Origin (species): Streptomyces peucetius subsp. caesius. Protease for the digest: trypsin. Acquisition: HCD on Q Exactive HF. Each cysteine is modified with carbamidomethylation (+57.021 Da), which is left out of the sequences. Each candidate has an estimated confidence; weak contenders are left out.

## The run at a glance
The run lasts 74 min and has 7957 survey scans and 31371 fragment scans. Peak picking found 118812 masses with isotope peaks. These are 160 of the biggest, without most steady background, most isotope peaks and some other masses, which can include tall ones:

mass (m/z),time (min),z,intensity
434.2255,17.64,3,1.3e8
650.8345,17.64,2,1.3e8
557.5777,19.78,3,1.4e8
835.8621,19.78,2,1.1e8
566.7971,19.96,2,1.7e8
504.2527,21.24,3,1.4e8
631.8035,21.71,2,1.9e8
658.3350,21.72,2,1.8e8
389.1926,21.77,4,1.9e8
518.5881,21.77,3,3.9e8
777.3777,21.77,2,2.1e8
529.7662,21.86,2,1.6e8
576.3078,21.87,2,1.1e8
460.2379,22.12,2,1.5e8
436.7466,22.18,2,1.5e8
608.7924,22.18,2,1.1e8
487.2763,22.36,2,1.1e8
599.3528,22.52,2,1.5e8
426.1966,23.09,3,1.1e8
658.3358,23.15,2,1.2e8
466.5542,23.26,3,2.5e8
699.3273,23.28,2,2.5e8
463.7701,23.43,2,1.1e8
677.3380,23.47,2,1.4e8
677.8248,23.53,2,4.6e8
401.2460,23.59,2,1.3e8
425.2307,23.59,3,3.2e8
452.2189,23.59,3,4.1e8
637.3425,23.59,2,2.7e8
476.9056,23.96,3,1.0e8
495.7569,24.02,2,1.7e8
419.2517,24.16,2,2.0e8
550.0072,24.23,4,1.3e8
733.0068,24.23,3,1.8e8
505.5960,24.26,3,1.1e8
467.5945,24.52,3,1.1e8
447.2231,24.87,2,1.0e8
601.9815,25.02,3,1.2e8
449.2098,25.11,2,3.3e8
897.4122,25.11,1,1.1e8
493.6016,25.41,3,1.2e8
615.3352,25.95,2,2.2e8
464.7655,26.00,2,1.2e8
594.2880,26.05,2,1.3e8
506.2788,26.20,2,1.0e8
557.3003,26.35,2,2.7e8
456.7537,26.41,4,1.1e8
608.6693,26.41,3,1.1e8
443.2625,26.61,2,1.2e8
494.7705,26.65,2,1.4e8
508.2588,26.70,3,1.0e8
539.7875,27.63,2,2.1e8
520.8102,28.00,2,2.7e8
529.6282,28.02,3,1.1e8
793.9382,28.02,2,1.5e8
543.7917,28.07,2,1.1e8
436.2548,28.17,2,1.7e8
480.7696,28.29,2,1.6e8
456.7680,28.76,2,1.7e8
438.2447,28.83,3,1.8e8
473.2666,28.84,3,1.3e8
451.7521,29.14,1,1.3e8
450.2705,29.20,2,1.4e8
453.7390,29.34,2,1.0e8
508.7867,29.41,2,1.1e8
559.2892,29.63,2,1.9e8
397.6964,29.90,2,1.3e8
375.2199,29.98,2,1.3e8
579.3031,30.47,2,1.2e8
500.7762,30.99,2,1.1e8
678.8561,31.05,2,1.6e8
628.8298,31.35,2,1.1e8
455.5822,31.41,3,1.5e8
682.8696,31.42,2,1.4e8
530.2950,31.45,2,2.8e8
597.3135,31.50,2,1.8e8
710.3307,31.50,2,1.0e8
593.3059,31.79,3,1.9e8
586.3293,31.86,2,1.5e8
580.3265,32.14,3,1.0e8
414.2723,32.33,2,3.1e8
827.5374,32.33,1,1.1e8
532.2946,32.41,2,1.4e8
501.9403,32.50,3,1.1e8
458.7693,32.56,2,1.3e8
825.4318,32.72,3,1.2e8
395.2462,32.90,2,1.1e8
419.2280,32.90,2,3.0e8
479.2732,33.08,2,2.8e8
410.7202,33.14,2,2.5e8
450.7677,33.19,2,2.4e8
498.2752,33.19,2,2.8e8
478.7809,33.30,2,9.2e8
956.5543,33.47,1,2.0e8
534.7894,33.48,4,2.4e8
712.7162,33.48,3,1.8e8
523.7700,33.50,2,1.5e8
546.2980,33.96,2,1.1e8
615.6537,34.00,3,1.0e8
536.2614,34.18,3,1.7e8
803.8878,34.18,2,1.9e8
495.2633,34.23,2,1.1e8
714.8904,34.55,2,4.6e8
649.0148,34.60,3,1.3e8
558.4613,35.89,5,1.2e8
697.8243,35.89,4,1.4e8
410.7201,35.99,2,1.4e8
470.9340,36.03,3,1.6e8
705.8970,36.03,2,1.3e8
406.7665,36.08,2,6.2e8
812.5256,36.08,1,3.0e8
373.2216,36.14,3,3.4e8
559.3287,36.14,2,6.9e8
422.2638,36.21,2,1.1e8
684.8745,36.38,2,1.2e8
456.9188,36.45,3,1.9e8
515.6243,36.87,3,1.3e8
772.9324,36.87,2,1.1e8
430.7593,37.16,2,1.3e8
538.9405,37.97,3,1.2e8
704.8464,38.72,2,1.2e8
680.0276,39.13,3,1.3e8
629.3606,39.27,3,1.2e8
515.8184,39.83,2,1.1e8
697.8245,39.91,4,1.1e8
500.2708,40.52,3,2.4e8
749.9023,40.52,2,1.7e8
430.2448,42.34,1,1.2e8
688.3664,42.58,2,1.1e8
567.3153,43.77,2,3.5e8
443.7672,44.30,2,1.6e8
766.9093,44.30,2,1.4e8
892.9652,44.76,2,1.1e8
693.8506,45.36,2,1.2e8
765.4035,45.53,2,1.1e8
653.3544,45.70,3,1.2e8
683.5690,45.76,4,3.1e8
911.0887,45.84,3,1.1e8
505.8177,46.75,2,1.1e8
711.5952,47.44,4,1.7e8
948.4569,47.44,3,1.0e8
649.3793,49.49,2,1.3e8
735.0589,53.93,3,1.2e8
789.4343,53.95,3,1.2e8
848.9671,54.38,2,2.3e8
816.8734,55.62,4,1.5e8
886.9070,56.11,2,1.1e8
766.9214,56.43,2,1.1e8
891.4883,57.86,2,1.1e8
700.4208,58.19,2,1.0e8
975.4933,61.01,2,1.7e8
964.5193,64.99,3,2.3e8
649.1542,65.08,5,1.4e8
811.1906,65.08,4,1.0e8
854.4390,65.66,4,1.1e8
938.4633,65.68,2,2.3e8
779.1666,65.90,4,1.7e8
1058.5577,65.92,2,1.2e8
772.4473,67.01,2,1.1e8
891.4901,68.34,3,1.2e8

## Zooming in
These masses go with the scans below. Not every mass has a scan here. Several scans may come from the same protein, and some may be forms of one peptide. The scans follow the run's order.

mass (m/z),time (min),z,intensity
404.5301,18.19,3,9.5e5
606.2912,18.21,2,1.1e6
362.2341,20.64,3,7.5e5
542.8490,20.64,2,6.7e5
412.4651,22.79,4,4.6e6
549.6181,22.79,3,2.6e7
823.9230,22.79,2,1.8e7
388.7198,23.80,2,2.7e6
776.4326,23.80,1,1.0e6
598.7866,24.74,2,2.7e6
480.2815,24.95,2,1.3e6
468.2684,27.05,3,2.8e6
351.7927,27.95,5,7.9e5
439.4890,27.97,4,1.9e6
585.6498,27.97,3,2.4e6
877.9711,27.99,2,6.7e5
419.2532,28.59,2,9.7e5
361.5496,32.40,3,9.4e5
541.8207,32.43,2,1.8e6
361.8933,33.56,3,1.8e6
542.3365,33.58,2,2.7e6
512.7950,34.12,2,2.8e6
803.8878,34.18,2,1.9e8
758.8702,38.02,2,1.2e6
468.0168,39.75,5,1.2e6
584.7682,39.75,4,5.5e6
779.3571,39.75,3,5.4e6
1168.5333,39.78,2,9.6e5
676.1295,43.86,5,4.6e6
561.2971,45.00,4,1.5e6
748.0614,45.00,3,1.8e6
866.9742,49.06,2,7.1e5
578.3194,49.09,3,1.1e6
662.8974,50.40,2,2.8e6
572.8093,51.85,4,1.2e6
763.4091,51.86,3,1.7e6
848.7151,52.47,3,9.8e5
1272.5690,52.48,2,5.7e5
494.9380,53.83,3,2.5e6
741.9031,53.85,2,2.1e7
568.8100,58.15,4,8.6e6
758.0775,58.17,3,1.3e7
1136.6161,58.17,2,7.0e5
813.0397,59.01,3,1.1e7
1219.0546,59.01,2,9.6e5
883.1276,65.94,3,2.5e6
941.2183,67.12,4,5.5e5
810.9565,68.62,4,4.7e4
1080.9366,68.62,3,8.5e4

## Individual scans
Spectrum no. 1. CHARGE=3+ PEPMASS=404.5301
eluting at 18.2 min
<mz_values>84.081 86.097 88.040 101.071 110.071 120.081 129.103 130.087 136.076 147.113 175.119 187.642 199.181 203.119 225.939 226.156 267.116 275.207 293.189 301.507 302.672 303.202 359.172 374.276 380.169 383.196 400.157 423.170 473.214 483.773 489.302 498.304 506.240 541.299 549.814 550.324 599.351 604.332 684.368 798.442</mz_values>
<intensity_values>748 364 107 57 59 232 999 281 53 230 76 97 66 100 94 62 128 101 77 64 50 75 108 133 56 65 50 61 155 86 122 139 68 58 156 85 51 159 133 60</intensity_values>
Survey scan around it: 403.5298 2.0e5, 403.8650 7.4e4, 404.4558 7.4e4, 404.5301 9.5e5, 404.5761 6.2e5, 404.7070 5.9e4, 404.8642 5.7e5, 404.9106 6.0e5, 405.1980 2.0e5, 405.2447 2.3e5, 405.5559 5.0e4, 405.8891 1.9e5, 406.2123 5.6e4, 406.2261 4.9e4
Call: M(+15.99)FQNADDVKK
Probability: 0.99
Also possible: none
Identified fragments:
y1	147.113
y2	275.207
y3	374.276
y3^2+	187.642
y4	489.302
y5	604.332
y5^2+	302.672
b3	423.170
y1-18	129.103
y1-17	130.087
b3-64	359.172
b4-64	473.214
a2	267.116
parent-64^3+	383.196
Imm-K-17	84.081
Imm-D	88.040
Imm-Q	101.071
Imm-F	120.081

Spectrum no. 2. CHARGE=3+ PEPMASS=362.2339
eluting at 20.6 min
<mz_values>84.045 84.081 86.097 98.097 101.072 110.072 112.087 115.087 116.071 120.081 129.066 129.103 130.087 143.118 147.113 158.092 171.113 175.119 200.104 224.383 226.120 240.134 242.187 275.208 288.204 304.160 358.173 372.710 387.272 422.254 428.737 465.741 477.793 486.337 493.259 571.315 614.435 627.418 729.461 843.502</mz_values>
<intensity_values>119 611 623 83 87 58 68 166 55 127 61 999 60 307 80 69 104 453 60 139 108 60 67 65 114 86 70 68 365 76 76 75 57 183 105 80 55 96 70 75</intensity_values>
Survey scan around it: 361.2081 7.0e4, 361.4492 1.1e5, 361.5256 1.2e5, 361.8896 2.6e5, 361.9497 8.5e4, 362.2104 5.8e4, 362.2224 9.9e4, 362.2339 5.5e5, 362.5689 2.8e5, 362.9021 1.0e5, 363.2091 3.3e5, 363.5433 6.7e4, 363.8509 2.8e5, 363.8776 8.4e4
Call: LKNDKVVLR
Probability: 0.98
Also possible: none
Identified fragments:
y1	175.119
y2	288.204
y3	387.272
y4	486.337
y5	614.435
y6	729.461
y7	843.502
y7^2+	422.254
b2	242.187
y1-17	158.092
y8-17^2+	477.793
int KND	358.173
Imm-K-17	84.081
Imm-L/I	86.097
Imm-R-17	112.087

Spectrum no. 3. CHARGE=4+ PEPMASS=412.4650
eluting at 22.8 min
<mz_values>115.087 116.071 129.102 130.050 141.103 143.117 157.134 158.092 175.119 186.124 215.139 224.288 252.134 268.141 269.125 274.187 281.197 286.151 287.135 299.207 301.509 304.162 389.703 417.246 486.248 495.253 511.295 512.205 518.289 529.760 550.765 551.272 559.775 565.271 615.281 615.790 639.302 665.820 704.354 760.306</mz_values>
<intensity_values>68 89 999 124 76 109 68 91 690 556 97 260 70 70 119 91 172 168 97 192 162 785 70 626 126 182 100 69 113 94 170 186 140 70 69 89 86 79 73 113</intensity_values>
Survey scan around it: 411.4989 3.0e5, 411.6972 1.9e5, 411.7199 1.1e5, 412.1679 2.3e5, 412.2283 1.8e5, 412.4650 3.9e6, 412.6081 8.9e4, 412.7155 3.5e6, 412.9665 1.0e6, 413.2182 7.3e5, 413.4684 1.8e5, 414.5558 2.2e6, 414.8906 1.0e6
Call: GKITEEERDATLER
Probability: 0.99
Also possible: none
Identified fragments:
y1	175.119
y2	304.162
y3	417.246
y4	518.289
y6	704.354
y8^2+	495.253
y9^2+	559.775
b2	186.124
b3	299.207
b9^2+	529.760
b10^2+	565.271
b11^2+	615.790
y1-17	158.092
y2-18	286.151
y2-17	287.135
y8-18^2+	486.248
y9-18^2+	550.765
y9-17^2+	551.272
y10-18^2+	615.281
y11-18^2+	665.820
b3-18	281.197
b3-18^2+	141.103
b5-18	511.295
int IT	215.139

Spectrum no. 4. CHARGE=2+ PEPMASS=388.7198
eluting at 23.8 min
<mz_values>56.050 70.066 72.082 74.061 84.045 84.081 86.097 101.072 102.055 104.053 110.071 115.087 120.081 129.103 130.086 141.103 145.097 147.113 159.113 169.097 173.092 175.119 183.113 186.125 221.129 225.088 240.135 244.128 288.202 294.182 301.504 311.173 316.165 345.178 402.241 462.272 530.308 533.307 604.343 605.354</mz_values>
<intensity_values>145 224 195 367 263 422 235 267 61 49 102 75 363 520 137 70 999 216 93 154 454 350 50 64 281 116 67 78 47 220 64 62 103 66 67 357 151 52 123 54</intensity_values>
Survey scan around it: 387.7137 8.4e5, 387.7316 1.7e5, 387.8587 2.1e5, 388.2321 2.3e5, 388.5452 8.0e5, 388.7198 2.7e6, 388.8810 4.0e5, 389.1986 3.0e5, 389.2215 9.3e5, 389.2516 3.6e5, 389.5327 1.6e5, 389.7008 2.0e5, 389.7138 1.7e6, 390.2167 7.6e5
Call: TAAAPAFK
Probability: 0.99
Also possible: none
Identified fragments:
y1	147.113
y2	294.182
y4	462.272
y5	533.307
y6	604.343
b2	173.092
b3	244.128
y1-18	129.103
y1-17	130.086
a1	74.061
a2	145.097
int AP-28	141.103
int AP	169.097
int AAP	240.135
int AAAP	311.173
int PAF	316.165
Imm-P	70.066
Imm-K-17	84.081
Imm-F	120.081

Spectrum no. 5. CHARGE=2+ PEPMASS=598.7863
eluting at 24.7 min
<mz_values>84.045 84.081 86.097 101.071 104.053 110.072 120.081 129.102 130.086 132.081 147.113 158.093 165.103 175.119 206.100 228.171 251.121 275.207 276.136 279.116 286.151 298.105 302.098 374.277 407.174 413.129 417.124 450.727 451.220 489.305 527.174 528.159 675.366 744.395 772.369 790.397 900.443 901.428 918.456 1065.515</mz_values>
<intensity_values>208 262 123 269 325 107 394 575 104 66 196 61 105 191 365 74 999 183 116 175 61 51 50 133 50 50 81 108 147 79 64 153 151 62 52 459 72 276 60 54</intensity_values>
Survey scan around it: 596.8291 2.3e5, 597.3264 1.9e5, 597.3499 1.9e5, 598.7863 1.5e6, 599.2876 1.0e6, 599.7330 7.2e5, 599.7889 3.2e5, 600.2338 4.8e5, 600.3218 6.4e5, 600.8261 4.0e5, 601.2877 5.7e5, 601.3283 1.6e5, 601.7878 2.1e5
Compared with scan 1, the neutral mass is about 15.01 Da lighter. The peaks in common include that scan's y1, y2, y3 and y4.
Call: MFQN(+0.98)ADDVKK
Probability: 0.99
Also possible: none
Identified fragments:
y1	147.113
y2	275.207
y3	374.277
y4	489.305
y6	675.366
y7	790.397
y8	918.456
y9	1065.515
b2	279.116
b3	407.174
y1-18	129.102
y1-17	130.086
y8-18	900.443
y8-17	901.428
y8-18^2+	450.727
y8-17^2+	451.220
a2	251.121
int VK	228.171
int FQ	276.136
int N(+0.98)AD	302.098
int N(+0.98)ADD	417.124
Imm-Q-17	84.045
Imm-K-17	84.081
Imm-Q	101.071
Imm-M	104.053
Imm-F	120.081

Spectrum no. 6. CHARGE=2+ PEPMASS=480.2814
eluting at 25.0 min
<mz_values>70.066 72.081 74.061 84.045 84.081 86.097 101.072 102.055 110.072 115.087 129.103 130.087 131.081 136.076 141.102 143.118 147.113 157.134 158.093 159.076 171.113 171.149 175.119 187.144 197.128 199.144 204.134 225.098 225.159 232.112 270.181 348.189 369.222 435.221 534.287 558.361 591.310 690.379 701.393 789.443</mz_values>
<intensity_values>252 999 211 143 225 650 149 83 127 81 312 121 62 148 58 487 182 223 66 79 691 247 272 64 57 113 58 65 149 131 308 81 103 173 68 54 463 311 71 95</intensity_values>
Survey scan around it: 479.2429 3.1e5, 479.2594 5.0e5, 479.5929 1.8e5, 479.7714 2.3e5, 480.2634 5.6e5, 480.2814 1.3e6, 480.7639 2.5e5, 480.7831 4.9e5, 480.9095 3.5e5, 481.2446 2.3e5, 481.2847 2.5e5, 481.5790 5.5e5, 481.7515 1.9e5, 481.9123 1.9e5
Call: VAVVGVSGSGK
Probability: 0.99
Also possible: none
Identified fragments:
y1	147.113
y2	204.134
y4	348.189
y5	435.221
y6	534.287
y7	591.310
y8	690.379
y9	789.443
b2	171.113
b3	270.181
y1-18	129.103
y1-17	130.087
a2	143.118
int VV-28	171.149
int VV	199.144
Imm-V	72.081
Imm-K-17	84.081

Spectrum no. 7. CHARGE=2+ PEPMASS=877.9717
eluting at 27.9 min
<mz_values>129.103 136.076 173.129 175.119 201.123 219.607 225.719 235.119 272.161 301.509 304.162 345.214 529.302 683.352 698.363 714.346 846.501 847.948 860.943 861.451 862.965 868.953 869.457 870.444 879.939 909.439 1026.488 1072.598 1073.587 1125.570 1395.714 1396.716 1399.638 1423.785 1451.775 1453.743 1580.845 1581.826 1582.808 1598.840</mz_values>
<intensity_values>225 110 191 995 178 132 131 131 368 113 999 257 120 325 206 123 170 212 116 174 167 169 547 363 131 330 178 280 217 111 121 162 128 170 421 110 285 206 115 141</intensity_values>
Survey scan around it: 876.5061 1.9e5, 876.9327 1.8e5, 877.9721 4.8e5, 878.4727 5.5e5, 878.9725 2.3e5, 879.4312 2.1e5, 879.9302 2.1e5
Call: SIAAPHLRPEHIEER
Probability: 0.90
Also possible: none
Identified fragments:
y1	175.119
y2	304.162
y5	683.352
y7	909.439
b2	201.123
b3	272.161
b8	846.501
b10	1072.598
b13	1451.775
b14	1580.845
y11-17	1395.714
y11-17^2+	698.363
a2	173.129
a13	1423.785
parent-18^2+	868.953
parent-17^2+	869.457
int PH	235.119
y11-17 13C	1396.716

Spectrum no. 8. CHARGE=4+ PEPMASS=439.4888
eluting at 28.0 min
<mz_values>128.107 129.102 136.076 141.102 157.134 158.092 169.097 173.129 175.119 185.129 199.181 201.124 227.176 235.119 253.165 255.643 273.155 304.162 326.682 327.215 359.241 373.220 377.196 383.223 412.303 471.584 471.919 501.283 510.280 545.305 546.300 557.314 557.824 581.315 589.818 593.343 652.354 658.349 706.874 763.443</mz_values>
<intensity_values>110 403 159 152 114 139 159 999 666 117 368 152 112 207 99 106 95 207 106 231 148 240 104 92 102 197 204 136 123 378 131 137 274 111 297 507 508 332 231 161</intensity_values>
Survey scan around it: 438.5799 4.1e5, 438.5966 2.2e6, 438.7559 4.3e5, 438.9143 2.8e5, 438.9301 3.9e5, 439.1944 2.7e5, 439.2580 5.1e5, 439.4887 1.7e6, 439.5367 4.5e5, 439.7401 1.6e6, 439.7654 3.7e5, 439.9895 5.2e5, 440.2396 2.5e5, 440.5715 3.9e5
The same neutral mass as scan 7, at another charge and at about the same time. Recurring here: that scan's b2, y1 and y2.
Call: SIAAPHLRPEHIEER
Probability: 0.90
Also possible: none
Identified fragments:
y1	175.119
y2	304.162
y9^2+	589.818
y10^2+	658.349
y11^2+	706.874
y11^3+	471.584
b2	201.124
y1-17	158.092
a2	173.129
int AAPH	377.196
y11^3+ 13C	471.919

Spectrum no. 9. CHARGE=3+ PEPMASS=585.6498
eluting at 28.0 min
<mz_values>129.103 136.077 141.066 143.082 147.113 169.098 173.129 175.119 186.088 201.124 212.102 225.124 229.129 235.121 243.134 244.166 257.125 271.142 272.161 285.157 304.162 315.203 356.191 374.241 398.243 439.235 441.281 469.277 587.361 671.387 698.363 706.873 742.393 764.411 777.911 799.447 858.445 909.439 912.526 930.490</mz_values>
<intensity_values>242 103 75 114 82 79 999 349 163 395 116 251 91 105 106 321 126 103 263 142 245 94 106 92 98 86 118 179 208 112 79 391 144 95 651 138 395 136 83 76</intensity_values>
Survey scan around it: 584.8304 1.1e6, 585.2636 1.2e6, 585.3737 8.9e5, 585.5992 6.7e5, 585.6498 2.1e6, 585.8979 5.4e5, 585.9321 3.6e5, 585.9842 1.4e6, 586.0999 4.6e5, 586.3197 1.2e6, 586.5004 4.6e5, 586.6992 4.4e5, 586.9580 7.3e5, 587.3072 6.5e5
The same neutral mass as scan 7, at another charge and at about the same time. Recurring here: that scan's b2, b3, y1, y2 and y7.
Call: SIAAPHLRPEHIEER
Probability: 0.90
Also possible: none
Identified fragments:
y1	175.119
y2	304.162
y7	909.439
y11^2+	706.873
y12^2+	742.393
y13^2+	777.911
b2	201.124
b3	272.161
y11-17^2+	698.363
a2	173.129
a3	244.166
int AA	143.082
int AP	169.098
int IE-18	225.124
int PH	235.121
int IE	243.134

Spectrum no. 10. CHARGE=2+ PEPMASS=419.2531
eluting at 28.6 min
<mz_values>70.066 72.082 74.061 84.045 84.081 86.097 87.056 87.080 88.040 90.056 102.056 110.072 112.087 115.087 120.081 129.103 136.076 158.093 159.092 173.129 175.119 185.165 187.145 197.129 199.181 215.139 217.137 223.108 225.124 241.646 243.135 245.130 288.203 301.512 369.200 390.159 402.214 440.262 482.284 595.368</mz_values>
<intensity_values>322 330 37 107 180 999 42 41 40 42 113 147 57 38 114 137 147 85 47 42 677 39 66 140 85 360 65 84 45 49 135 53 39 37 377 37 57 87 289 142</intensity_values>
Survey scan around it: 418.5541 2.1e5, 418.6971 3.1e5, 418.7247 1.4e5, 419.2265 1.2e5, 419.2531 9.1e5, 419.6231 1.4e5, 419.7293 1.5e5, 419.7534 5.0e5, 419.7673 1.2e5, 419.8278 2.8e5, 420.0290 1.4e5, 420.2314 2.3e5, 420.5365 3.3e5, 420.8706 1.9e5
Call: ELLLGHR
Probability: 0.95
Also possible: none
Identified fragments:
y1	175.119
y3	369.200
y4	482.284
y4^2+	241.646
y5	595.368
b2	243.135
y1-17	158.093
b2-18	225.124
a1	102.056
a2	215.139
Imm-E-18	84.045
Imm-L/I	86.097
Imm-H	110.072
Imm-R-17	112.087

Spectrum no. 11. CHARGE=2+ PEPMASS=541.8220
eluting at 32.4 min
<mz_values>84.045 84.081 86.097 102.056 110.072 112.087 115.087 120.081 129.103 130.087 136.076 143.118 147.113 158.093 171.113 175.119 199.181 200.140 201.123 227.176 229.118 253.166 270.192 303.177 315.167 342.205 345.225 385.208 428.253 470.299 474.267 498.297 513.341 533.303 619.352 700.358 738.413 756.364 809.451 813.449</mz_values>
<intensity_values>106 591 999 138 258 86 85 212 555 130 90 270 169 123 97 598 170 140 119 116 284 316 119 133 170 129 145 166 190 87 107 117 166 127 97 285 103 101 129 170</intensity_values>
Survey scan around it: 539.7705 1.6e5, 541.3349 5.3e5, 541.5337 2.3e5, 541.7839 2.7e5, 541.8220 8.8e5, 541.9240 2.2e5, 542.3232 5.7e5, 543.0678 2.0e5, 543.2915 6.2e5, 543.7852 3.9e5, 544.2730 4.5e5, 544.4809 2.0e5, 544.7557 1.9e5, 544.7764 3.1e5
Call: LRLPEEAVR
Probability: 0.99
Also possible: none
Identified fragments:
y1	175.119
y3	345.225
y4	474.267
y6	700.358
y7	813.449
b2	270.192
b6	738.413
b7	809.451
y1-17	158.093
b2-17	253.166
parent-17^2+	533.303
Imm-E-18	84.045
Imm-L/I	86.097
Imm-E	102.056
Imm-R-17	112.087

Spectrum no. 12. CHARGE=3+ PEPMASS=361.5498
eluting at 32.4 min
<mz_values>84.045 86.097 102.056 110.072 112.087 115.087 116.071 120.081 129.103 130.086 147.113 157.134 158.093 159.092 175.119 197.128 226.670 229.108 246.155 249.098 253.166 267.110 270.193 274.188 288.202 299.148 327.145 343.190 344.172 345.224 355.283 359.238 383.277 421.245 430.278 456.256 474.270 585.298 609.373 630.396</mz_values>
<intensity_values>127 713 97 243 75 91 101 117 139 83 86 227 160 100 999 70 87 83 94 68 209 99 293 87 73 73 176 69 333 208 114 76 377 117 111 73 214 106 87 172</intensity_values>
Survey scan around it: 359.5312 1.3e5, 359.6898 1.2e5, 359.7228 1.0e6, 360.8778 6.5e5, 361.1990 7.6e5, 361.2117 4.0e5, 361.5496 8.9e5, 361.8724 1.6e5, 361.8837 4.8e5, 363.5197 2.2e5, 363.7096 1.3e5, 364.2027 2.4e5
Same neutral mass as scan 11, at another charge and at about the same time. Recurring here: that scan's b2, y1, y3 and y4.
Call: LRLPEEAVR
Probability: 0.99
Also possible: none
Identified fragments:
y1	175.119
y2	274.188
y3	345.224
y4	474.270
b2	270.193
b3	383.277
b5	609.373
y1-17	158.093
y4-18	456.256
y5-18	585.298
b2-17	253.166
a3	355.283
Imm-E-18	84.045
Imm-L/I	86.097
Imm-E	102.056
Imm-R-17	112.087

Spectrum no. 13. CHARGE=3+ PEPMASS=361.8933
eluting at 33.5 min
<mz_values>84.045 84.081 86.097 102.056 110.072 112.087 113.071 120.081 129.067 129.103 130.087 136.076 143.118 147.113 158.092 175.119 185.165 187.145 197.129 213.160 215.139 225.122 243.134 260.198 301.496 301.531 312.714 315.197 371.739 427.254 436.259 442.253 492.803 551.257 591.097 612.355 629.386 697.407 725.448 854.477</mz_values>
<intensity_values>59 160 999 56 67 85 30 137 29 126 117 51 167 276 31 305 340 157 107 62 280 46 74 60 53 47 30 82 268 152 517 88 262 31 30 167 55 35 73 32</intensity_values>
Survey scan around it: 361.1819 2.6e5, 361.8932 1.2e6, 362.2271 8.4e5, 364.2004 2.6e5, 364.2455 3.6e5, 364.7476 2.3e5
Call: VLELGLQRR
Probability: 0.50
Also possible: VIELGLQRR, probability 0.50
Identified fragments, taking the likeliest candidate:
y1	175.119
y5	629.386
y5^2+	315.197
y6^2+	371.739
y7^2+	436.259
y8^2+	492.803
b2	213.160
y1-17	158.092
y3-17	442.253
y5-17	612.355
y6-17	725.448
y7-18^2+	427.254
a2	185.165
int LE-28	215.139
int LE-18	225.122
int LE	243.134
Imm-E-18	84.045
Imm-L/I	86.097
Imm-E	102.056
Imm-R-17	112.087

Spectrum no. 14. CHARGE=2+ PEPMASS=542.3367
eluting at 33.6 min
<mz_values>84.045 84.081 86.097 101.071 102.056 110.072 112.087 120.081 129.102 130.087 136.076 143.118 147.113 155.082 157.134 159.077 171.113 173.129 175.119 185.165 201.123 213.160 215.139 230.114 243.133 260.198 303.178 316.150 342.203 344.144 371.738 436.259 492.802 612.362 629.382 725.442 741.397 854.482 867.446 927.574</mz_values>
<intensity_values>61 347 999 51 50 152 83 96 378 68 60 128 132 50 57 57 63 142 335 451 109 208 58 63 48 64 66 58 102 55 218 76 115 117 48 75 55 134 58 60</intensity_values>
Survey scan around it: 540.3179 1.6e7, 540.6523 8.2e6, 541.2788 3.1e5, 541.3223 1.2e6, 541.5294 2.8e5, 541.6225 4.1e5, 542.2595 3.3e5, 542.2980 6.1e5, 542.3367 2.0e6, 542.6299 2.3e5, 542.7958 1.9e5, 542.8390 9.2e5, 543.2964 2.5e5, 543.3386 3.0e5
Call: VLELGLQRR
Probability: 0.50
Also possible: VIELGLQRR, probability 0.50
Identified fragments, taking the likeliest candidate:
y1	175.119
y5	629.382
y6^2+	371.738
y7^2+	436.259
y8^2+	492.802
b2	213.160
b3	342.203
y5-17	612.362
y6-17	725.442
y7-17	854.482
a2	185.165
int LG-28	143.118
int LG	171.113
int LE-28	215.139
int LE	243.133
Imm-E-18	84.045
Imm-L/I	86.097
Imm-Q	101.071
Imm-E	102.056
Imm-R-17	112.087

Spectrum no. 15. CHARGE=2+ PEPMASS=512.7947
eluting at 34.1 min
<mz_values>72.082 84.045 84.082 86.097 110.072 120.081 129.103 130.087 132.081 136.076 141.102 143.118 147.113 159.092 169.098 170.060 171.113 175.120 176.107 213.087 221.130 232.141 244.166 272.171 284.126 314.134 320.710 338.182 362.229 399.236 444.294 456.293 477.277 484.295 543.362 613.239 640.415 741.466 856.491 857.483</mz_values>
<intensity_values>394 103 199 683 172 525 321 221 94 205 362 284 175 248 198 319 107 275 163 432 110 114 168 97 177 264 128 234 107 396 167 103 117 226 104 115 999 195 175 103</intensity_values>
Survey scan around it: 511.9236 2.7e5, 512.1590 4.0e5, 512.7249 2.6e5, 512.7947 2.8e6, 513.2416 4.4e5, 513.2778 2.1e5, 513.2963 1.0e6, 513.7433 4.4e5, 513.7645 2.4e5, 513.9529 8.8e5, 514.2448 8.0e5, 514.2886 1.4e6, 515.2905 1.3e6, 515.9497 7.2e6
Call: APDTPVVLGR
Probability: 0.99
Also possible: none
Identified fragments:
y1	175.120
y2	232.141
y4	444.294
y5	543.362
y6	640.415
y6^2+	320.710
y7	741.466
y8	856.491
y9^2+	477.277
b2	169.098
b3	284.126
y7-18^2+	362.229
a2	141.102
int LG-28	143.118
int LG	171.113
int PD	213.087
int PDT	314.134
Imm-V	72.082
Imm-L/I	86.097

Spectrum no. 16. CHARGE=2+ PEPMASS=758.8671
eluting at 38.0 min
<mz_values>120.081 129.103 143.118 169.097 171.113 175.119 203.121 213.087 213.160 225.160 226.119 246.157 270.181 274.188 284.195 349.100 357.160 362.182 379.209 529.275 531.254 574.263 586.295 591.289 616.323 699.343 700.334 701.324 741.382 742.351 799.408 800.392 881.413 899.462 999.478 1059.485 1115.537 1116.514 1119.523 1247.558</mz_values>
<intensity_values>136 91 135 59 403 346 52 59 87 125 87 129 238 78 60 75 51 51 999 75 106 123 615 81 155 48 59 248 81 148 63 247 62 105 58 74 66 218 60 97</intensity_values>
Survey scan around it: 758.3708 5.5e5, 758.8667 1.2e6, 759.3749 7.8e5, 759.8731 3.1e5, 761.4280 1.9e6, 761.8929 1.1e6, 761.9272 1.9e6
Call: unidentified

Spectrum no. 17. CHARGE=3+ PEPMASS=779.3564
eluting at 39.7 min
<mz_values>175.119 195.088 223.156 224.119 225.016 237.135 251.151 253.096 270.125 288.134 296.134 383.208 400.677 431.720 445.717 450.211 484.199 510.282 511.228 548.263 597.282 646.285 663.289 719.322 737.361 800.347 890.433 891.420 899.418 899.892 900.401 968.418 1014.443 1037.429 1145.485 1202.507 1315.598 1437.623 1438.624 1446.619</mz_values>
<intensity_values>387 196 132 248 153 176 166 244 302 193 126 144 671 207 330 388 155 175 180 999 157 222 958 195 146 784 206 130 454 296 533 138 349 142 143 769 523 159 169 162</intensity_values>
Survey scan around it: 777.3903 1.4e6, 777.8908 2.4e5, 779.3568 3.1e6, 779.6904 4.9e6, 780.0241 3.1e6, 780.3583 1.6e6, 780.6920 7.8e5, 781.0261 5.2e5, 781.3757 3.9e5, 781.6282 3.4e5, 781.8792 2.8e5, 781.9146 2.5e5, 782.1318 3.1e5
Call: WTLHGTGHMLGMDVHDCAAAR
Probability: 0.99
Also possible: none
Identified fragments:
y1	175.119
y5	548.263
y6	663.289
y7	800.347
y7^2+	400.677
y8	899.418
y8^2+	450.211
y9	1014.443
y10	1145.485
y11	1202.507
y12	1315.598
y13	1446.619
y17^2+	899.892
y18^2+	968.418
b2	288.134
b8	890.433
b8^2+	445.717
b13	1437.623
b13^2+	719.322
b2-18	270.125
b3-18	383.208
int HG	195.088
int LH-28	223.156
int VH	237.135
int LH	251.151
int HGT	296.134
y17^2+ 13C	900.401
b13 13C	1438.624

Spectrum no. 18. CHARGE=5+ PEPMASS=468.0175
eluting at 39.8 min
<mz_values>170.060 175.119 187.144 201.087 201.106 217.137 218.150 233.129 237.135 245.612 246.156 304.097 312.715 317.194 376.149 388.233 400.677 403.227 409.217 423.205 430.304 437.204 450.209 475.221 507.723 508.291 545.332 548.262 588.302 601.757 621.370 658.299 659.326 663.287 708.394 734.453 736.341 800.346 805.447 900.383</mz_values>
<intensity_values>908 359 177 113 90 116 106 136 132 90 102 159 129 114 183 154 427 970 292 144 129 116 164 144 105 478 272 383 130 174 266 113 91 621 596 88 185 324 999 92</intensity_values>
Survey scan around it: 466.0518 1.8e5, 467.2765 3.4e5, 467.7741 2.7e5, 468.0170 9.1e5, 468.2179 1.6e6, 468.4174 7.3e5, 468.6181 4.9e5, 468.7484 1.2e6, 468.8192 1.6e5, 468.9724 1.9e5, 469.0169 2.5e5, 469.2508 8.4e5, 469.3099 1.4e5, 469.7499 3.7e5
Same neutral mass as scan 17, in a different charge state and at about the same time. Recurring here: scan 17's y1, y5, y6, y7, y7^2+ and y8^2+.
Call: WTLHGTGHMLGMDVHDCAAAR
Probability: 0.99
Also possible: none
Identified fragments:
y1	175.119
y2	246.156
y3	317.194
y4	388.233
y5	548.262
y6	663.287
y7	800.346
y7^2+	400.677
y8^2+	450.209
y9^2+	507.723
y11^2+	601.757
y12^2+	658.299
int GMD	304.097
Probable co-eluting peptide: EALLVYAR (2+, m/z 467.77): b2 201.087, y3 409.217, y4 508.291, y5 621.370, y6 734.453

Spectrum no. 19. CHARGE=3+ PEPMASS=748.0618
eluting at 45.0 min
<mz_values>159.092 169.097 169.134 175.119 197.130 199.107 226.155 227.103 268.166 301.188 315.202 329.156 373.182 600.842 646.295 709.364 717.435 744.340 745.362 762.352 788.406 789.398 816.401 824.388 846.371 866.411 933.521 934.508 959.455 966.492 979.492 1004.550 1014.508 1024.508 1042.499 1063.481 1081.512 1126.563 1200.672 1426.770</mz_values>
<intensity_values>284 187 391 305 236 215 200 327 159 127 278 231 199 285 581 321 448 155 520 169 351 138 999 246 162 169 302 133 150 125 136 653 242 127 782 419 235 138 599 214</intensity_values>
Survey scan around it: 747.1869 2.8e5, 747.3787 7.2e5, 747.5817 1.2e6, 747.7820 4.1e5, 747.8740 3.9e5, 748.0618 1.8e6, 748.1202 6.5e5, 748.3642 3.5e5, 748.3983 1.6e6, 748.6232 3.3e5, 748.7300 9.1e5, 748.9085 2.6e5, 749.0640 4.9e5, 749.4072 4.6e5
Call: RGDGPYVAPEPVATDLRFPGK
Probability: 0.90
Also possible: none
Identified fragments:
y3	301.188
y6	717.435
y8	933.521
y9	1004.550
y11	1200.672
y11^2+	600.842
y13	1426.770
b3	329.156
b6	646.295
b7	745.362
b7^2+	373.182
b8	816.401
b10	1042.499
a8	788.406
int AP	169.097
int PV-28	169.134
int PV	197.130
int PE-28	199.107
int PE	227.103
int VAP	268.166

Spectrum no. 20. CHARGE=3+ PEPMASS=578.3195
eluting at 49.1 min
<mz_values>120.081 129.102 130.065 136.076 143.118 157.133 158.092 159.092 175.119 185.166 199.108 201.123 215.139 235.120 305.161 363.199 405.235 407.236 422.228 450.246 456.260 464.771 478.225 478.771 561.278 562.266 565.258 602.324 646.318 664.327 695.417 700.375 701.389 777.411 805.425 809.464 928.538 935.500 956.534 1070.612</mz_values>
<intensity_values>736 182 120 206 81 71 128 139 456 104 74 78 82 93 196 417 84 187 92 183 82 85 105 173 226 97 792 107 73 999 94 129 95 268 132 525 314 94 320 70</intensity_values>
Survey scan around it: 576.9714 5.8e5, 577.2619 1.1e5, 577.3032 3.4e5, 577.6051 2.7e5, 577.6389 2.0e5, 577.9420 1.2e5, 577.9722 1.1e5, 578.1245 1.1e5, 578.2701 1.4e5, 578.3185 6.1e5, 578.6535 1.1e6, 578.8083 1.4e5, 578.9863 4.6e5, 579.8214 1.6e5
Call: ALRLPSGNFLVSDSTR
Probability: 0.99
Also possible: none
Identified fragments:
y1	175.119
y3	363.199
y4	478.225
y5	565.258
y6	664.327
y7	777.411
b7	695.417
b8	809.464
b8^2+	405.235
b9	956.534
b9^2+	478.771
y1-17	158.092
y6-18	646.318
a2	157.133
a9	928.538
Imm-F	120.081

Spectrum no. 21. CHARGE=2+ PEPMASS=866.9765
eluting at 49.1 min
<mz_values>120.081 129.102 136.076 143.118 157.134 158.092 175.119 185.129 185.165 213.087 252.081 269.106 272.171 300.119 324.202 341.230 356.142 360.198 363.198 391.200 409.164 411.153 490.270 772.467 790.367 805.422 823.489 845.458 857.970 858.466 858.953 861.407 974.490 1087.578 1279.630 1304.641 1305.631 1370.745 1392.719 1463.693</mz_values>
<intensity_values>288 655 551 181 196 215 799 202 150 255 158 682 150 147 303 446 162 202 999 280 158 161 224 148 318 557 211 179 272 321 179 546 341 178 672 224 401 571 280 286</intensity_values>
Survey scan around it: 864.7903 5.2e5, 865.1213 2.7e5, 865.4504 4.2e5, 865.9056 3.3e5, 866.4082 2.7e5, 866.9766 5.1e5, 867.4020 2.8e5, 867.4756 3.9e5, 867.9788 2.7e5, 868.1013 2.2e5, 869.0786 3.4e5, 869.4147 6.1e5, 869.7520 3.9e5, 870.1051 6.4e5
Call: ALRLPSGNFLVSDSTR
Probability: 0.90
Also possible: none
Identified fragments:
y1	175.119
y3	363.198
y12	1279.630
y13	1392.719
b2	185.129
b3	341.230
b13	1370.745
y1-17	158.092
b3-17	324.202
a2	157.134
parent-18^2+	857.970
parent-17^2+	858.466
Imm-F	120.081
Probable co-eluting peptide: SEPDSELLASLDDQGR (2+, m/z 866.41): y3 360.198, y7 790.367, y8 861.407, y9 974.490, y10 1087.578

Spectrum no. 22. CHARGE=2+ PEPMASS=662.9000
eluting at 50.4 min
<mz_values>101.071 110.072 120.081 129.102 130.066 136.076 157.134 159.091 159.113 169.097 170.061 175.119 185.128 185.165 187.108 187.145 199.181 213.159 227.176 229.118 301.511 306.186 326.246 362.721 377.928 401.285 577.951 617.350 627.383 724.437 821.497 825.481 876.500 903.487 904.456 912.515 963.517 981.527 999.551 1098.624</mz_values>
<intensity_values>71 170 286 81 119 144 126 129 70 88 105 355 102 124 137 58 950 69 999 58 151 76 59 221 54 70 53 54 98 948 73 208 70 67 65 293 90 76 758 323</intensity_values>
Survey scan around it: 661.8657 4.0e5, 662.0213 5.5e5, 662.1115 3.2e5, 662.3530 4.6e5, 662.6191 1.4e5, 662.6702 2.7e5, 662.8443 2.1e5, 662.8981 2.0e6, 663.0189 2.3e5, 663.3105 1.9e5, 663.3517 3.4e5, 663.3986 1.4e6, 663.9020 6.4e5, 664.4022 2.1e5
Call: LLVSSTPPELLR
Probability: 0.99
Also possible: none
Identified fragments:
y1	175.119
y3	401.285
y5	627.383
y6	724.437
y6^2+	362.721
y7	825.481
y8	912.515
y9	999.551
y10	1098.624
b2	227.176
b3	326.246
y9-18	981.527
a2	199.181
int VS-28	159.113
int VS-18	169.097
int LV-28	185.165
int VS	187.108
int LV	213.159

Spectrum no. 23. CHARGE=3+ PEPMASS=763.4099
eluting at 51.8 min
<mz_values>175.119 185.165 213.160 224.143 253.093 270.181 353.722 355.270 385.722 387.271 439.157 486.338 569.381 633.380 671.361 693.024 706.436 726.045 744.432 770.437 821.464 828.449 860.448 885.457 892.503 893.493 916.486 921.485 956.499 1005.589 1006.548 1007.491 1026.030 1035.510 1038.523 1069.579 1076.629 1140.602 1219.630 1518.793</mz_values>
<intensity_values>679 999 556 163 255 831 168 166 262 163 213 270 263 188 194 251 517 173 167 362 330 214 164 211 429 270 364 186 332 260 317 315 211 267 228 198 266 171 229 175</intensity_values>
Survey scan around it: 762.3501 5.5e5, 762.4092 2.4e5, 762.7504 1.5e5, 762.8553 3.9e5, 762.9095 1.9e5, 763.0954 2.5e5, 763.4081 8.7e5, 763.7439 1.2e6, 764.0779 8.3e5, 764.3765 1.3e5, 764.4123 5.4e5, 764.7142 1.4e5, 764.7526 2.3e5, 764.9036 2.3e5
Call: IVGIGEHDVDLALADHM(+15.99)VVLR
Probability: 0.99
Also possible: none
Identified fragments:
y1	175.119
y3	387.271
y4	486.338
y5	633.380
y6	770.437
y6^2+	385.722
y7	885.457
y8	956.499
y9	1069.579
y10	1140.602
y15^2+	860.448
y19^2+	1038.523
b2	213.160
b3	270.181
b10	1035.510
b12	1219.630
b15	1518.793
y5-64	569.381
y6-64	706.436
y6-64^2+	353.722
y7-64	821.464
y8-64	892.503
y9-64	1005.589
y15-64^2+	828.449
a2	185.165
int HD	253.093
int GEHD	439.157

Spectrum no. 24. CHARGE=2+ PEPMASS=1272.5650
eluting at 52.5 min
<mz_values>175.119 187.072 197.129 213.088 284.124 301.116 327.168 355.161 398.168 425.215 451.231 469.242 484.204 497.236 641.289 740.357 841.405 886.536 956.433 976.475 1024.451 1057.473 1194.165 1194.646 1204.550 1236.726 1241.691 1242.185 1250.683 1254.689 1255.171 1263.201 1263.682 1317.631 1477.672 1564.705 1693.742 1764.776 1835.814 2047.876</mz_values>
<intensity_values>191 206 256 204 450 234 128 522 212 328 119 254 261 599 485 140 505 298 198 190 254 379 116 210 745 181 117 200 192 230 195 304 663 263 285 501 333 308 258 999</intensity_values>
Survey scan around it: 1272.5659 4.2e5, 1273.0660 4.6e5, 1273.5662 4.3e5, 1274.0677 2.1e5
Call: GGGEPVPDAAESCIFTDTVSESYR
Probability: 0.99
Also possible: none
Identified fragments:
y1	175.119
y3	425.215
y5	641.289
y6	740.357
y7	841.405
y8	956.433
y9	1057.473
y10	1204.550
y11	1317.631
y12	1477.672
y13	1564.705
y14	1693.742
y15	1764.776
y16	1835.814
y18^2+	1024.451
b4	301.116
b5	398.168
b6	497.236
a6	469.242
int GE	187.072
int PV	197.129
int PD	213.088
int GEP	284.124
int PDAA	355.161
int PDAAE	484.204

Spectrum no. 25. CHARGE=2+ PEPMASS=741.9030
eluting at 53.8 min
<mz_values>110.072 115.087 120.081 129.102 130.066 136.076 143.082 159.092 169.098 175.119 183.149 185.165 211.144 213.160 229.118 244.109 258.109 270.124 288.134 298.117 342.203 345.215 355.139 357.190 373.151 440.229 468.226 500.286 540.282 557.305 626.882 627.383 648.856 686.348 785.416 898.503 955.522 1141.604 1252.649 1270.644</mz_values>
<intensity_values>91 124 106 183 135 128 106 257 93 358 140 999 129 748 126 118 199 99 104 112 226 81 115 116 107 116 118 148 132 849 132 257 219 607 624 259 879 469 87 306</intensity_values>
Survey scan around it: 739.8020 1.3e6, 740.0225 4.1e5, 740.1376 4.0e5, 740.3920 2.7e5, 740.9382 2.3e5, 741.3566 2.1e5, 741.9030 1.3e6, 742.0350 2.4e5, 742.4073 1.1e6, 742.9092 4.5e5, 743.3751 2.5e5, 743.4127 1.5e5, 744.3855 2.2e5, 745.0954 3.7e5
Call: LVEWGLVEGPVER
Probability: 0.99
Also possible: none
Identified fragments:
y1	175.119
y4	500.286
y5	557.305
y6	686.348
y7	785.416
y8	898.503
y9	955.522
y10	1141.604
y11	1270.644
b2	213.160
b3	342.203
y5-17	540.282
a2	185.165
int VE	229.118
int WG	244.109
int EWG-18	355.139
int WGL	357.190
int EWG	373.151
Imm-W	159.092

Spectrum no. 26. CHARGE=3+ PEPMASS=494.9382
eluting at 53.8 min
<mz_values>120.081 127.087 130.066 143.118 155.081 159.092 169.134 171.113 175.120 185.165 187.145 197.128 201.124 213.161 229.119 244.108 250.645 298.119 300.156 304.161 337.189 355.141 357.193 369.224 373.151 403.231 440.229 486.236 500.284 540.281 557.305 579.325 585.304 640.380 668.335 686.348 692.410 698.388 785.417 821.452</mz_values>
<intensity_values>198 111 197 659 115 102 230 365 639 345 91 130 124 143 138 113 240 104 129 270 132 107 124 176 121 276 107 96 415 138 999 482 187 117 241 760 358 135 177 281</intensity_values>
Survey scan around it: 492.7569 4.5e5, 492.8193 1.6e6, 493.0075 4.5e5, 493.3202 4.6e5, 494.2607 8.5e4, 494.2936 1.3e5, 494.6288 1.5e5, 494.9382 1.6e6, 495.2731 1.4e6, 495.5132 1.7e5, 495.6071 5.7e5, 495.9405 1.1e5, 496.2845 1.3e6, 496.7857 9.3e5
The same neutral mass as scan 25, at another charge and at about the same time. Shared peaks include that scan's b2, y1, y4, y5, y6 and y7.
Call: LVEWGLVEGPVER
Probability: 0.99
Also possible: none
Identified fragments:
y1	175.120
y2	304.161
y3	403.231
y4	500.284
y4^2+	250.645
y5	557.305
y6	686.348
y7	785.417
b2	213.161
b5	585.304
b6	698.388
y5-17	540.281
y6-18	668.335
a2	185.165
int GP-28	127.087
int GL-28	143.118
int GP	155.081
int PV-28	169.134
int GL	171.113
int PV	197.128
int VE-28	201.124
int VE	229.119
int WG	244.108
int EWG-18	355.141
int WGL	357.193
int EWG	373.151
int EWGL	486.236
Imm-W	159.092

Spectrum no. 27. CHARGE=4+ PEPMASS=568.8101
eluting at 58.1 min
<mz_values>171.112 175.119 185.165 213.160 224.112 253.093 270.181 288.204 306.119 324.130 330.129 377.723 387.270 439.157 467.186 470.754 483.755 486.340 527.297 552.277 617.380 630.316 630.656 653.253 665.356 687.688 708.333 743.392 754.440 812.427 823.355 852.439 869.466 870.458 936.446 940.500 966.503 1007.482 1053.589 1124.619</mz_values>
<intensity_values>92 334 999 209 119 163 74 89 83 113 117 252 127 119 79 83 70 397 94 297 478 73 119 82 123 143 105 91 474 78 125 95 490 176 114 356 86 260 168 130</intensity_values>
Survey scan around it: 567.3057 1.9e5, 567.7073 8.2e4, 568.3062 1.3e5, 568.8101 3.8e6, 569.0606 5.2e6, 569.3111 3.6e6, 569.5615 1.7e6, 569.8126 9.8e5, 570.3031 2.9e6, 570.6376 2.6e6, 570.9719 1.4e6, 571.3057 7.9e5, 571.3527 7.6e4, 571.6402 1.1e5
Relative to scan 23, this peptide measures about 16.00 Da lighter. The peaks in common include that scan's b2, b3, y1, y3 and y4. Shifted by that mass, divided by the ion's charge: that scan's y5 to 617.380, y6 to 754.440, y6^2+ to 377.723, y7 to 869.466, y8 to 940.500.
Call: IVGIGEHDVDLALADHMVVLR
Probability: 0.99
Also possible: none
Identified fragments:
y1	175.119
y2	288.204
y3	387.270
y4	486.340
y5	617.380
y6	754.440
y6^2+	377.723
y7	869.466
y8	940.500
y8^2+	470.754
y9	1053.589
y9^2+	527.297
y10	1124.619
y17^3+	630.656
b2	213.160
b3	270.181
a2	185.165
int GI	171.112
int HD	253.093
int GEH-18	306.119
int GEH	324.130
int DVD	330.129
int GEHD	439.157
int HDVD	467.186

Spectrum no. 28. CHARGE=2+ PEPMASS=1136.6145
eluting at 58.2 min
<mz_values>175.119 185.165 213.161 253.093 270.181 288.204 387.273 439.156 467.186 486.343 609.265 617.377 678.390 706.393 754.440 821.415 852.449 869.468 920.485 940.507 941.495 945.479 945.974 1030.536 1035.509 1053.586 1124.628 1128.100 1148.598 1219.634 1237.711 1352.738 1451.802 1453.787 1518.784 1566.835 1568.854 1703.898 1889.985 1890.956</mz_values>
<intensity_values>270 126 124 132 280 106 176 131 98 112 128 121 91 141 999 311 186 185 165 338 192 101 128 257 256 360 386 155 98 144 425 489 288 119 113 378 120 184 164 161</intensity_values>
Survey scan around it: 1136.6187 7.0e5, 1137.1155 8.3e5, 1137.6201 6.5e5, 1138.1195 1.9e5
The same neutral mass as scan 27, at another charge and at about the same time. The peaks in common include that scan's y3, y4, y5, y6, y7, y8, y9 and y10.
Call: IVGIGEHDVDLALADHMVVLR
Probability: 0.99
Also possible: none
Identified fragments:
y1	175.119
y2	288.204
y3	387.273
y4	486.343
y5	617.377
y6	754.440
y7	869.468
y8	940.507
y9	1053.586
y10	1124.628
y11	1237.711
y12	1352.738
y13	1451.802
y14	1566.835
y15	1703.898
y15^2+	852.449
y17^2+	945.479
y19^2+	1030.536
b2	213.161
b3	270.181
b7	706.393
b8	821.415
b9	920.485
b10	1035.509
b11	1148.598
b12	1219.634
b15	1518.784
a2	185.165
a7	678.390
parent-17^2+	1128.100
int HD	253.093
int GEHD	439.156
int HDVD	467.186
y17^2+ 13C	945.974

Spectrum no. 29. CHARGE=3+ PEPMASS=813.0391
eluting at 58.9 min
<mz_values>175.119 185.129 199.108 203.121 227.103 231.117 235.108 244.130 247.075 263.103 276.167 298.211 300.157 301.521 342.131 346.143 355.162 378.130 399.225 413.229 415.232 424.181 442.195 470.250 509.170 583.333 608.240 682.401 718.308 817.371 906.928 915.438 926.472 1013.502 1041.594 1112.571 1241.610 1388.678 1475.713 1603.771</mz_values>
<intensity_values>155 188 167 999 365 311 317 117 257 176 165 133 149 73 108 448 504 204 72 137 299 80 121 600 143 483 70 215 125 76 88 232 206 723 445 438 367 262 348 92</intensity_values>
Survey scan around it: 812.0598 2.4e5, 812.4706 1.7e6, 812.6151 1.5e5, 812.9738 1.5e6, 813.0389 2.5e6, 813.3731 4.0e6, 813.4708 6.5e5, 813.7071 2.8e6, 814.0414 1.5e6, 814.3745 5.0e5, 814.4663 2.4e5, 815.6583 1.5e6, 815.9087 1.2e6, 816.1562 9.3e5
Call: (+42.01)-VM(+15.99)GFDPEQSFEVSDEVLGHTR
Probability: 0.90
Also possible: none
Identified fragments:
y1	175.119
y2	276.167
y3	413.229
y4	470.250
y5	583.333
y6	682.401
y8	926.472
y9	1013.502
y10	1112.571
y11	1241.610
y12	1388.678
y13	1475.713
y14	1603.771
y16^2+	915.438
b3	346.143
b5	608.240
y16-17^2+	906.928
int PE-28	199.108
int PE	227.103
int SF	235.108
int FD	263.103
int DPE	342.131
int PEQ	355.162
int EVLG	399.225
int PEQS	442.195
int PEQSFE	718.308

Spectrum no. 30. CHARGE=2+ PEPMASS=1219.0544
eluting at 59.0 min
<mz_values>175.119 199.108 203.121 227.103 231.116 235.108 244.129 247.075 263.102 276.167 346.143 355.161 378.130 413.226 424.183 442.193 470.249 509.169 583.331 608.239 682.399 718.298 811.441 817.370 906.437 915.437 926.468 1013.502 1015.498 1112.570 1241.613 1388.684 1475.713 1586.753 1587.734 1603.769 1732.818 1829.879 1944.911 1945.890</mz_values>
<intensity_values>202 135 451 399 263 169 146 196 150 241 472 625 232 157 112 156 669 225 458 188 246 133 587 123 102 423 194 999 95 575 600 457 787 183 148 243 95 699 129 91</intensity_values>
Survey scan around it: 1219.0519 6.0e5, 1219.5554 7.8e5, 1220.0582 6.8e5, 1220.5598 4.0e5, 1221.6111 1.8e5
Same neutral mass as scan 29, at another charge and at about the same time. Recurring here: scan 29's y8, y9, y10, y11, y12, y13, y14 and y16^2+.
Call: (+42.01)-VM(+15.99)GFDPEQSFEVSDEVLGHTR
Probability: 0.85
Also possible: none
Identified fragments:
y1	175.119
y2	276.167
y3	413.226
y4	470.249
y5	583.331
y6	682.399
y7	811.441
y8	926.468
y9	1013.502
y10	1112.570
y11	1241.613
y12	1388.684
y13	1475.713
y14	1603.769
y15	1732.818
y16	1829.879
y16^2+	915.437
y17	1944.911
b3	346.143
b5	608.239
y14-17	1586.753
y16-18^2+	906.437
int PE-28	199.108
int PE	227.103
int SF	235.108
int FD	263.102
int PEQ	355.161
int PEQS	442.193

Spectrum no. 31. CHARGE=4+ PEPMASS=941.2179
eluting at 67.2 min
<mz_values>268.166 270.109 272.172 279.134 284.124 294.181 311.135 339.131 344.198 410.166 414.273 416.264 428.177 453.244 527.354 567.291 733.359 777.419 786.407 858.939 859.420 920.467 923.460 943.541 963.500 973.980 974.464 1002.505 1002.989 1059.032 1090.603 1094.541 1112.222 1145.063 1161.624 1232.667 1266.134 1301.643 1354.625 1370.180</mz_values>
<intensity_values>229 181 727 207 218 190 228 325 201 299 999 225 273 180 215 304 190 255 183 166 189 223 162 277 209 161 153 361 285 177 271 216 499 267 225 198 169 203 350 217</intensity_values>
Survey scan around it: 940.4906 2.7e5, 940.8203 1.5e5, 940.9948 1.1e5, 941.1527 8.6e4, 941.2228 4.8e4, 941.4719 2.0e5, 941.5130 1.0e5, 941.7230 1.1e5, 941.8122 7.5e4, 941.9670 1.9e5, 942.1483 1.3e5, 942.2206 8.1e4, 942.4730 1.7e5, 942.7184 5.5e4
Call: SGPDAPGAQELHAELTALGTEVTIAACDIADRDAVAR
Probability: 0.90
Also possible: none
Identified fragments:
y4	416.264
y6^2+	344.198
y16^2+	858.939
y17^2+	923.460
y18^2+	973.980
y19^2+	1002.505
y20^2+	1059.032
y21^2+	1094.541
y22^2+	1145.063
y24^2+	1266.134
y25^2+	1301.643
y26^2+	1370.180
y32^3+	1112.222
b5	428.177
b4-18	339.131
b5-18	410.166
int GPD	270.109
int PDA	284.124

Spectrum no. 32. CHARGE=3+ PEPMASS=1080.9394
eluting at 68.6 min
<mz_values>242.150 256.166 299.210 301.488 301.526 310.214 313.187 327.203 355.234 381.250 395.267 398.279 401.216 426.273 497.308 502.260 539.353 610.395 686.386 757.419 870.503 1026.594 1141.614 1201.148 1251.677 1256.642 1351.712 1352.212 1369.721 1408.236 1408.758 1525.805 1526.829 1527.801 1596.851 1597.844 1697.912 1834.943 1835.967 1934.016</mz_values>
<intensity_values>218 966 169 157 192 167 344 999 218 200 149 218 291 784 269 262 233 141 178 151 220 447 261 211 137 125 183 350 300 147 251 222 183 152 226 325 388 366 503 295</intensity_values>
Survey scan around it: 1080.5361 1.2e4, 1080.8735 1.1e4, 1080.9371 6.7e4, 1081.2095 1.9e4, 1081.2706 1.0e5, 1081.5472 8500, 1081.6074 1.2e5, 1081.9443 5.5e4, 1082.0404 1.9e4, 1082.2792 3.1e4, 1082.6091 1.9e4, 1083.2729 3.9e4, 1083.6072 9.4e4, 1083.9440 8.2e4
Call: ALAAVLAETPVTAVVHTAGVLDDGVIAALTPER
Probability: 0.99
Also possible: none
Identified fragments:
y3	401.216
y4	502.260
y6	686.386
y7	757.419
y8	870.503
y10	1026.594
y11	1141.614
y12	1256.642
y13	1369.721
y15	1525.805
y16	1596.851
y17	1697.912
y18	1834.943
y19	1934.016
y24^2+	1201.148
y25^2+	1251.677
y27^2+	1351.712
y28^2+	1408.236
b3	256.166
b4	327.203
b5	426.273
b6	539.353
b7	610.395
int AAV	242.150
int LAAV	355.234
y27^2+ 13C	1352.212
y16 13C	1597.844

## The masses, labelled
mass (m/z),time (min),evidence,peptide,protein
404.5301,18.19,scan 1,M(+15.99)FQNADDVKK,-
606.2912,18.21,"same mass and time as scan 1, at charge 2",M(+15.99)FQNADDVKK,-
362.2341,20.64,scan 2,LKNDKVVLR,ABC transporter substrate-binding protein (A0ABY6I2M3)
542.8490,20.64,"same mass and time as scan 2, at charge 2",LKNDKVVLR,ABC transporter substrate-binding protein (A0ABY6I2M3)
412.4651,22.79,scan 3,GKITEEERDATLER,-
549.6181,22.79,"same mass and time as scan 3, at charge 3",GKITEEERDATLER,-
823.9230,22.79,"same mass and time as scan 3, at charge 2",GKITEEERDATLER,-
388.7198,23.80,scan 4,TAAAPAFK,ABC transporter substrate-binding protein (A0ABY6I2M3)
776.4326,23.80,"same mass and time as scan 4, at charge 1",TAAAPAFK,ABC transporter substrate-binding protein (A0ABY6I2M3)
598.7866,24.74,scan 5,MFQN(+0.98)ADDVKK,-
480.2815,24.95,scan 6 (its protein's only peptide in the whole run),VAVVGVSGSGK,cydD (rests on one peptide)
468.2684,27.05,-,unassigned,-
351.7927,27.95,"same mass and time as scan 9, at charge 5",SIAAPHLRPEHIEER,Precorrin-2 C(20)-methyltransferase (A0ABY6I7B5)
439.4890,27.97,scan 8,SIAAPHLRPEHIEER,Precorrin-2 C(20)-methyltransferase (A0ABY6I7B5)
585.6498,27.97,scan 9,SIAAPHLRPEHIEER,Precorrin-2 C(20)-methyltransferase (A0ABY6I7B5)
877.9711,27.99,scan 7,SIAAPHLRPEHIEER,Precorrin-2 C(20)-methyltransferase (A0ABY6I7B5)
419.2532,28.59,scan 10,ELLLGHR,Precorrin-2 C(20)-methyltransferase (A0ABY6I7B5)
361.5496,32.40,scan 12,LRLPEEAVR,Redoxin domain-containing protein (A0ABY6I928)
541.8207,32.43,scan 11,LRLPEEAVR,Redoxin domain-containing protein (A0ABY6I928)
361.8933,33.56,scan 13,VLELGLQRR (I or L uncertain),Xaa-Pro aminopeptidase (A0ABY6IHQ5)
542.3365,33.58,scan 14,VLELGLQRR (I or L uncertain),Xaa-Pro aminopeptidase (A0ABY6IHQ5)
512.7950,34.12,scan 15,APDTPVVLGR,Precorrin-2 C(20)-methyltransferase (A0ABY6I7B5)
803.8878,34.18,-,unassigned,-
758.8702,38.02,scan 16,unassigned,-
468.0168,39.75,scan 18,WTLHGTGHMLGMDVHDCAAAR,Xaa-Pro aminopeptidase (A0ABY6IHQ5)
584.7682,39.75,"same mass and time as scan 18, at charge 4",WTLHGTGHMLGMDVHDCAAAR,Xaa-Pro aminopeptidase (A0ABY6IHQ5)
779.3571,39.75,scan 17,WTLHGTGHMLGMDVHDCAAAR,Xaa-Pro aminopeptidase (A0ABY6IHQ5)
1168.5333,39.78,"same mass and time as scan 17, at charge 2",WTLHGTGHMLGMDVHDCAAAR,Xaa-Pro aminopeptidase (A0ABY6IHQ5)
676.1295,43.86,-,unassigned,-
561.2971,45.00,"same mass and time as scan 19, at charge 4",RGDGPYVAPEPVATDLRFPGK,Redoxin domain-containing protein (A0ABY6I928)
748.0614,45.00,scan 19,RGDGPYVAPEPVATDLRFPGK,Redoxin domain-containing protein (A0ABY6I928)
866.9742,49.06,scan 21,ALRLPSGNFLVSDSTR,Redoxin domain-containing protein (A0ABY6I928)
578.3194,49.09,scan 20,ALRLPSGNFLVSDSTR,Redoxin domain-containing protein (A0ABY6I928)
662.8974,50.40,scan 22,LLVSSTPPELLR,Redoxin domain-containing protein (A0ABY6I928)
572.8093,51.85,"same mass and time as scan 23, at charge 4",IVGIGEHDVDLALADHM(+15.99)VVLR,-
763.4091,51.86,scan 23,IVGIGEHDVDLALADHM(+15.99)VVLR,-
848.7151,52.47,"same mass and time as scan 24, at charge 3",GGGEPVPDAAESCIFTDTVSESYR,ABC transporter substrate-binding protein (A0ABY6I2M3)
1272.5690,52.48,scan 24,GGGEPVPDAAESCIFTDTVSESYR,ABC transporter substrate-binding protein (A0ABY6I2M3)
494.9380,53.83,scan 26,LVEWGLVEGPVER,Xaa-Pro aminopeptidase (A0ABY6IHQ5)
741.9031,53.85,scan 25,LVEWGLVEGPVER,Xaa-Pro aminopeptidase (A0ABY6IHQ5)
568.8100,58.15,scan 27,IVGIGEHDVDLALADHMVVLR,-
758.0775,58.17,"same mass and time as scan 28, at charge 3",IVGIGEHDVDLALADHMVVLR,-
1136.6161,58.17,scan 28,IVGIGEHDVDLALADHMVVLR,-
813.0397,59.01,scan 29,(+42.01)-VM(+15.99)GFDPEQSFEVSDEVLGHTR,-
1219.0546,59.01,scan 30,(+42.01)-VM(+15.99)GFDPEQSFEVSDEVLGHTR,-
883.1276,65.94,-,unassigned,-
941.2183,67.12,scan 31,SGPDAPGAQELHAELTALGTEVTIAACDIADRDAVAR,-
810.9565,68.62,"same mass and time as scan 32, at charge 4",ALAAVLAETPVTAVVHTAGVLDDGVIAALTPER,-
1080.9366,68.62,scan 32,ALAAVLAETPVTAVVHTAGVLDDGVIAALTPER,-

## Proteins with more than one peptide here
- Scans 2, 4 and 24: 3 peptides of ABC transporter substrate-binding protein (OGH68_06925, A0ABY6I2M3). These scans cover residues 80-103, 230-238 and 474-481 of its 533 residues.
- Scans 7, 8, 9, 10 and 15: 3 peptides of Precorrin-2 C(20)-methyltransferase (OGH68_10415, A0ABY6I7B5). These scans cover residues 50-64 and 427-443 of its 498 residues.
- Scans 11, 12, 19, 20, 21 and 22: 4 peptides of Redoxin domain-containing protein (OGH68_19025, A0ABY6I928). These scans cover residues 159-195, 452-460 and 504-515 of its 591 residues.
- Scans 13, 14, 17, 18, 25 and 26: 3 peptides of Xaa-Pro aminopeptidase (OGH68_18235, A0ABY6IHQ5). These scans cover residues 366-408 of its 485 residues.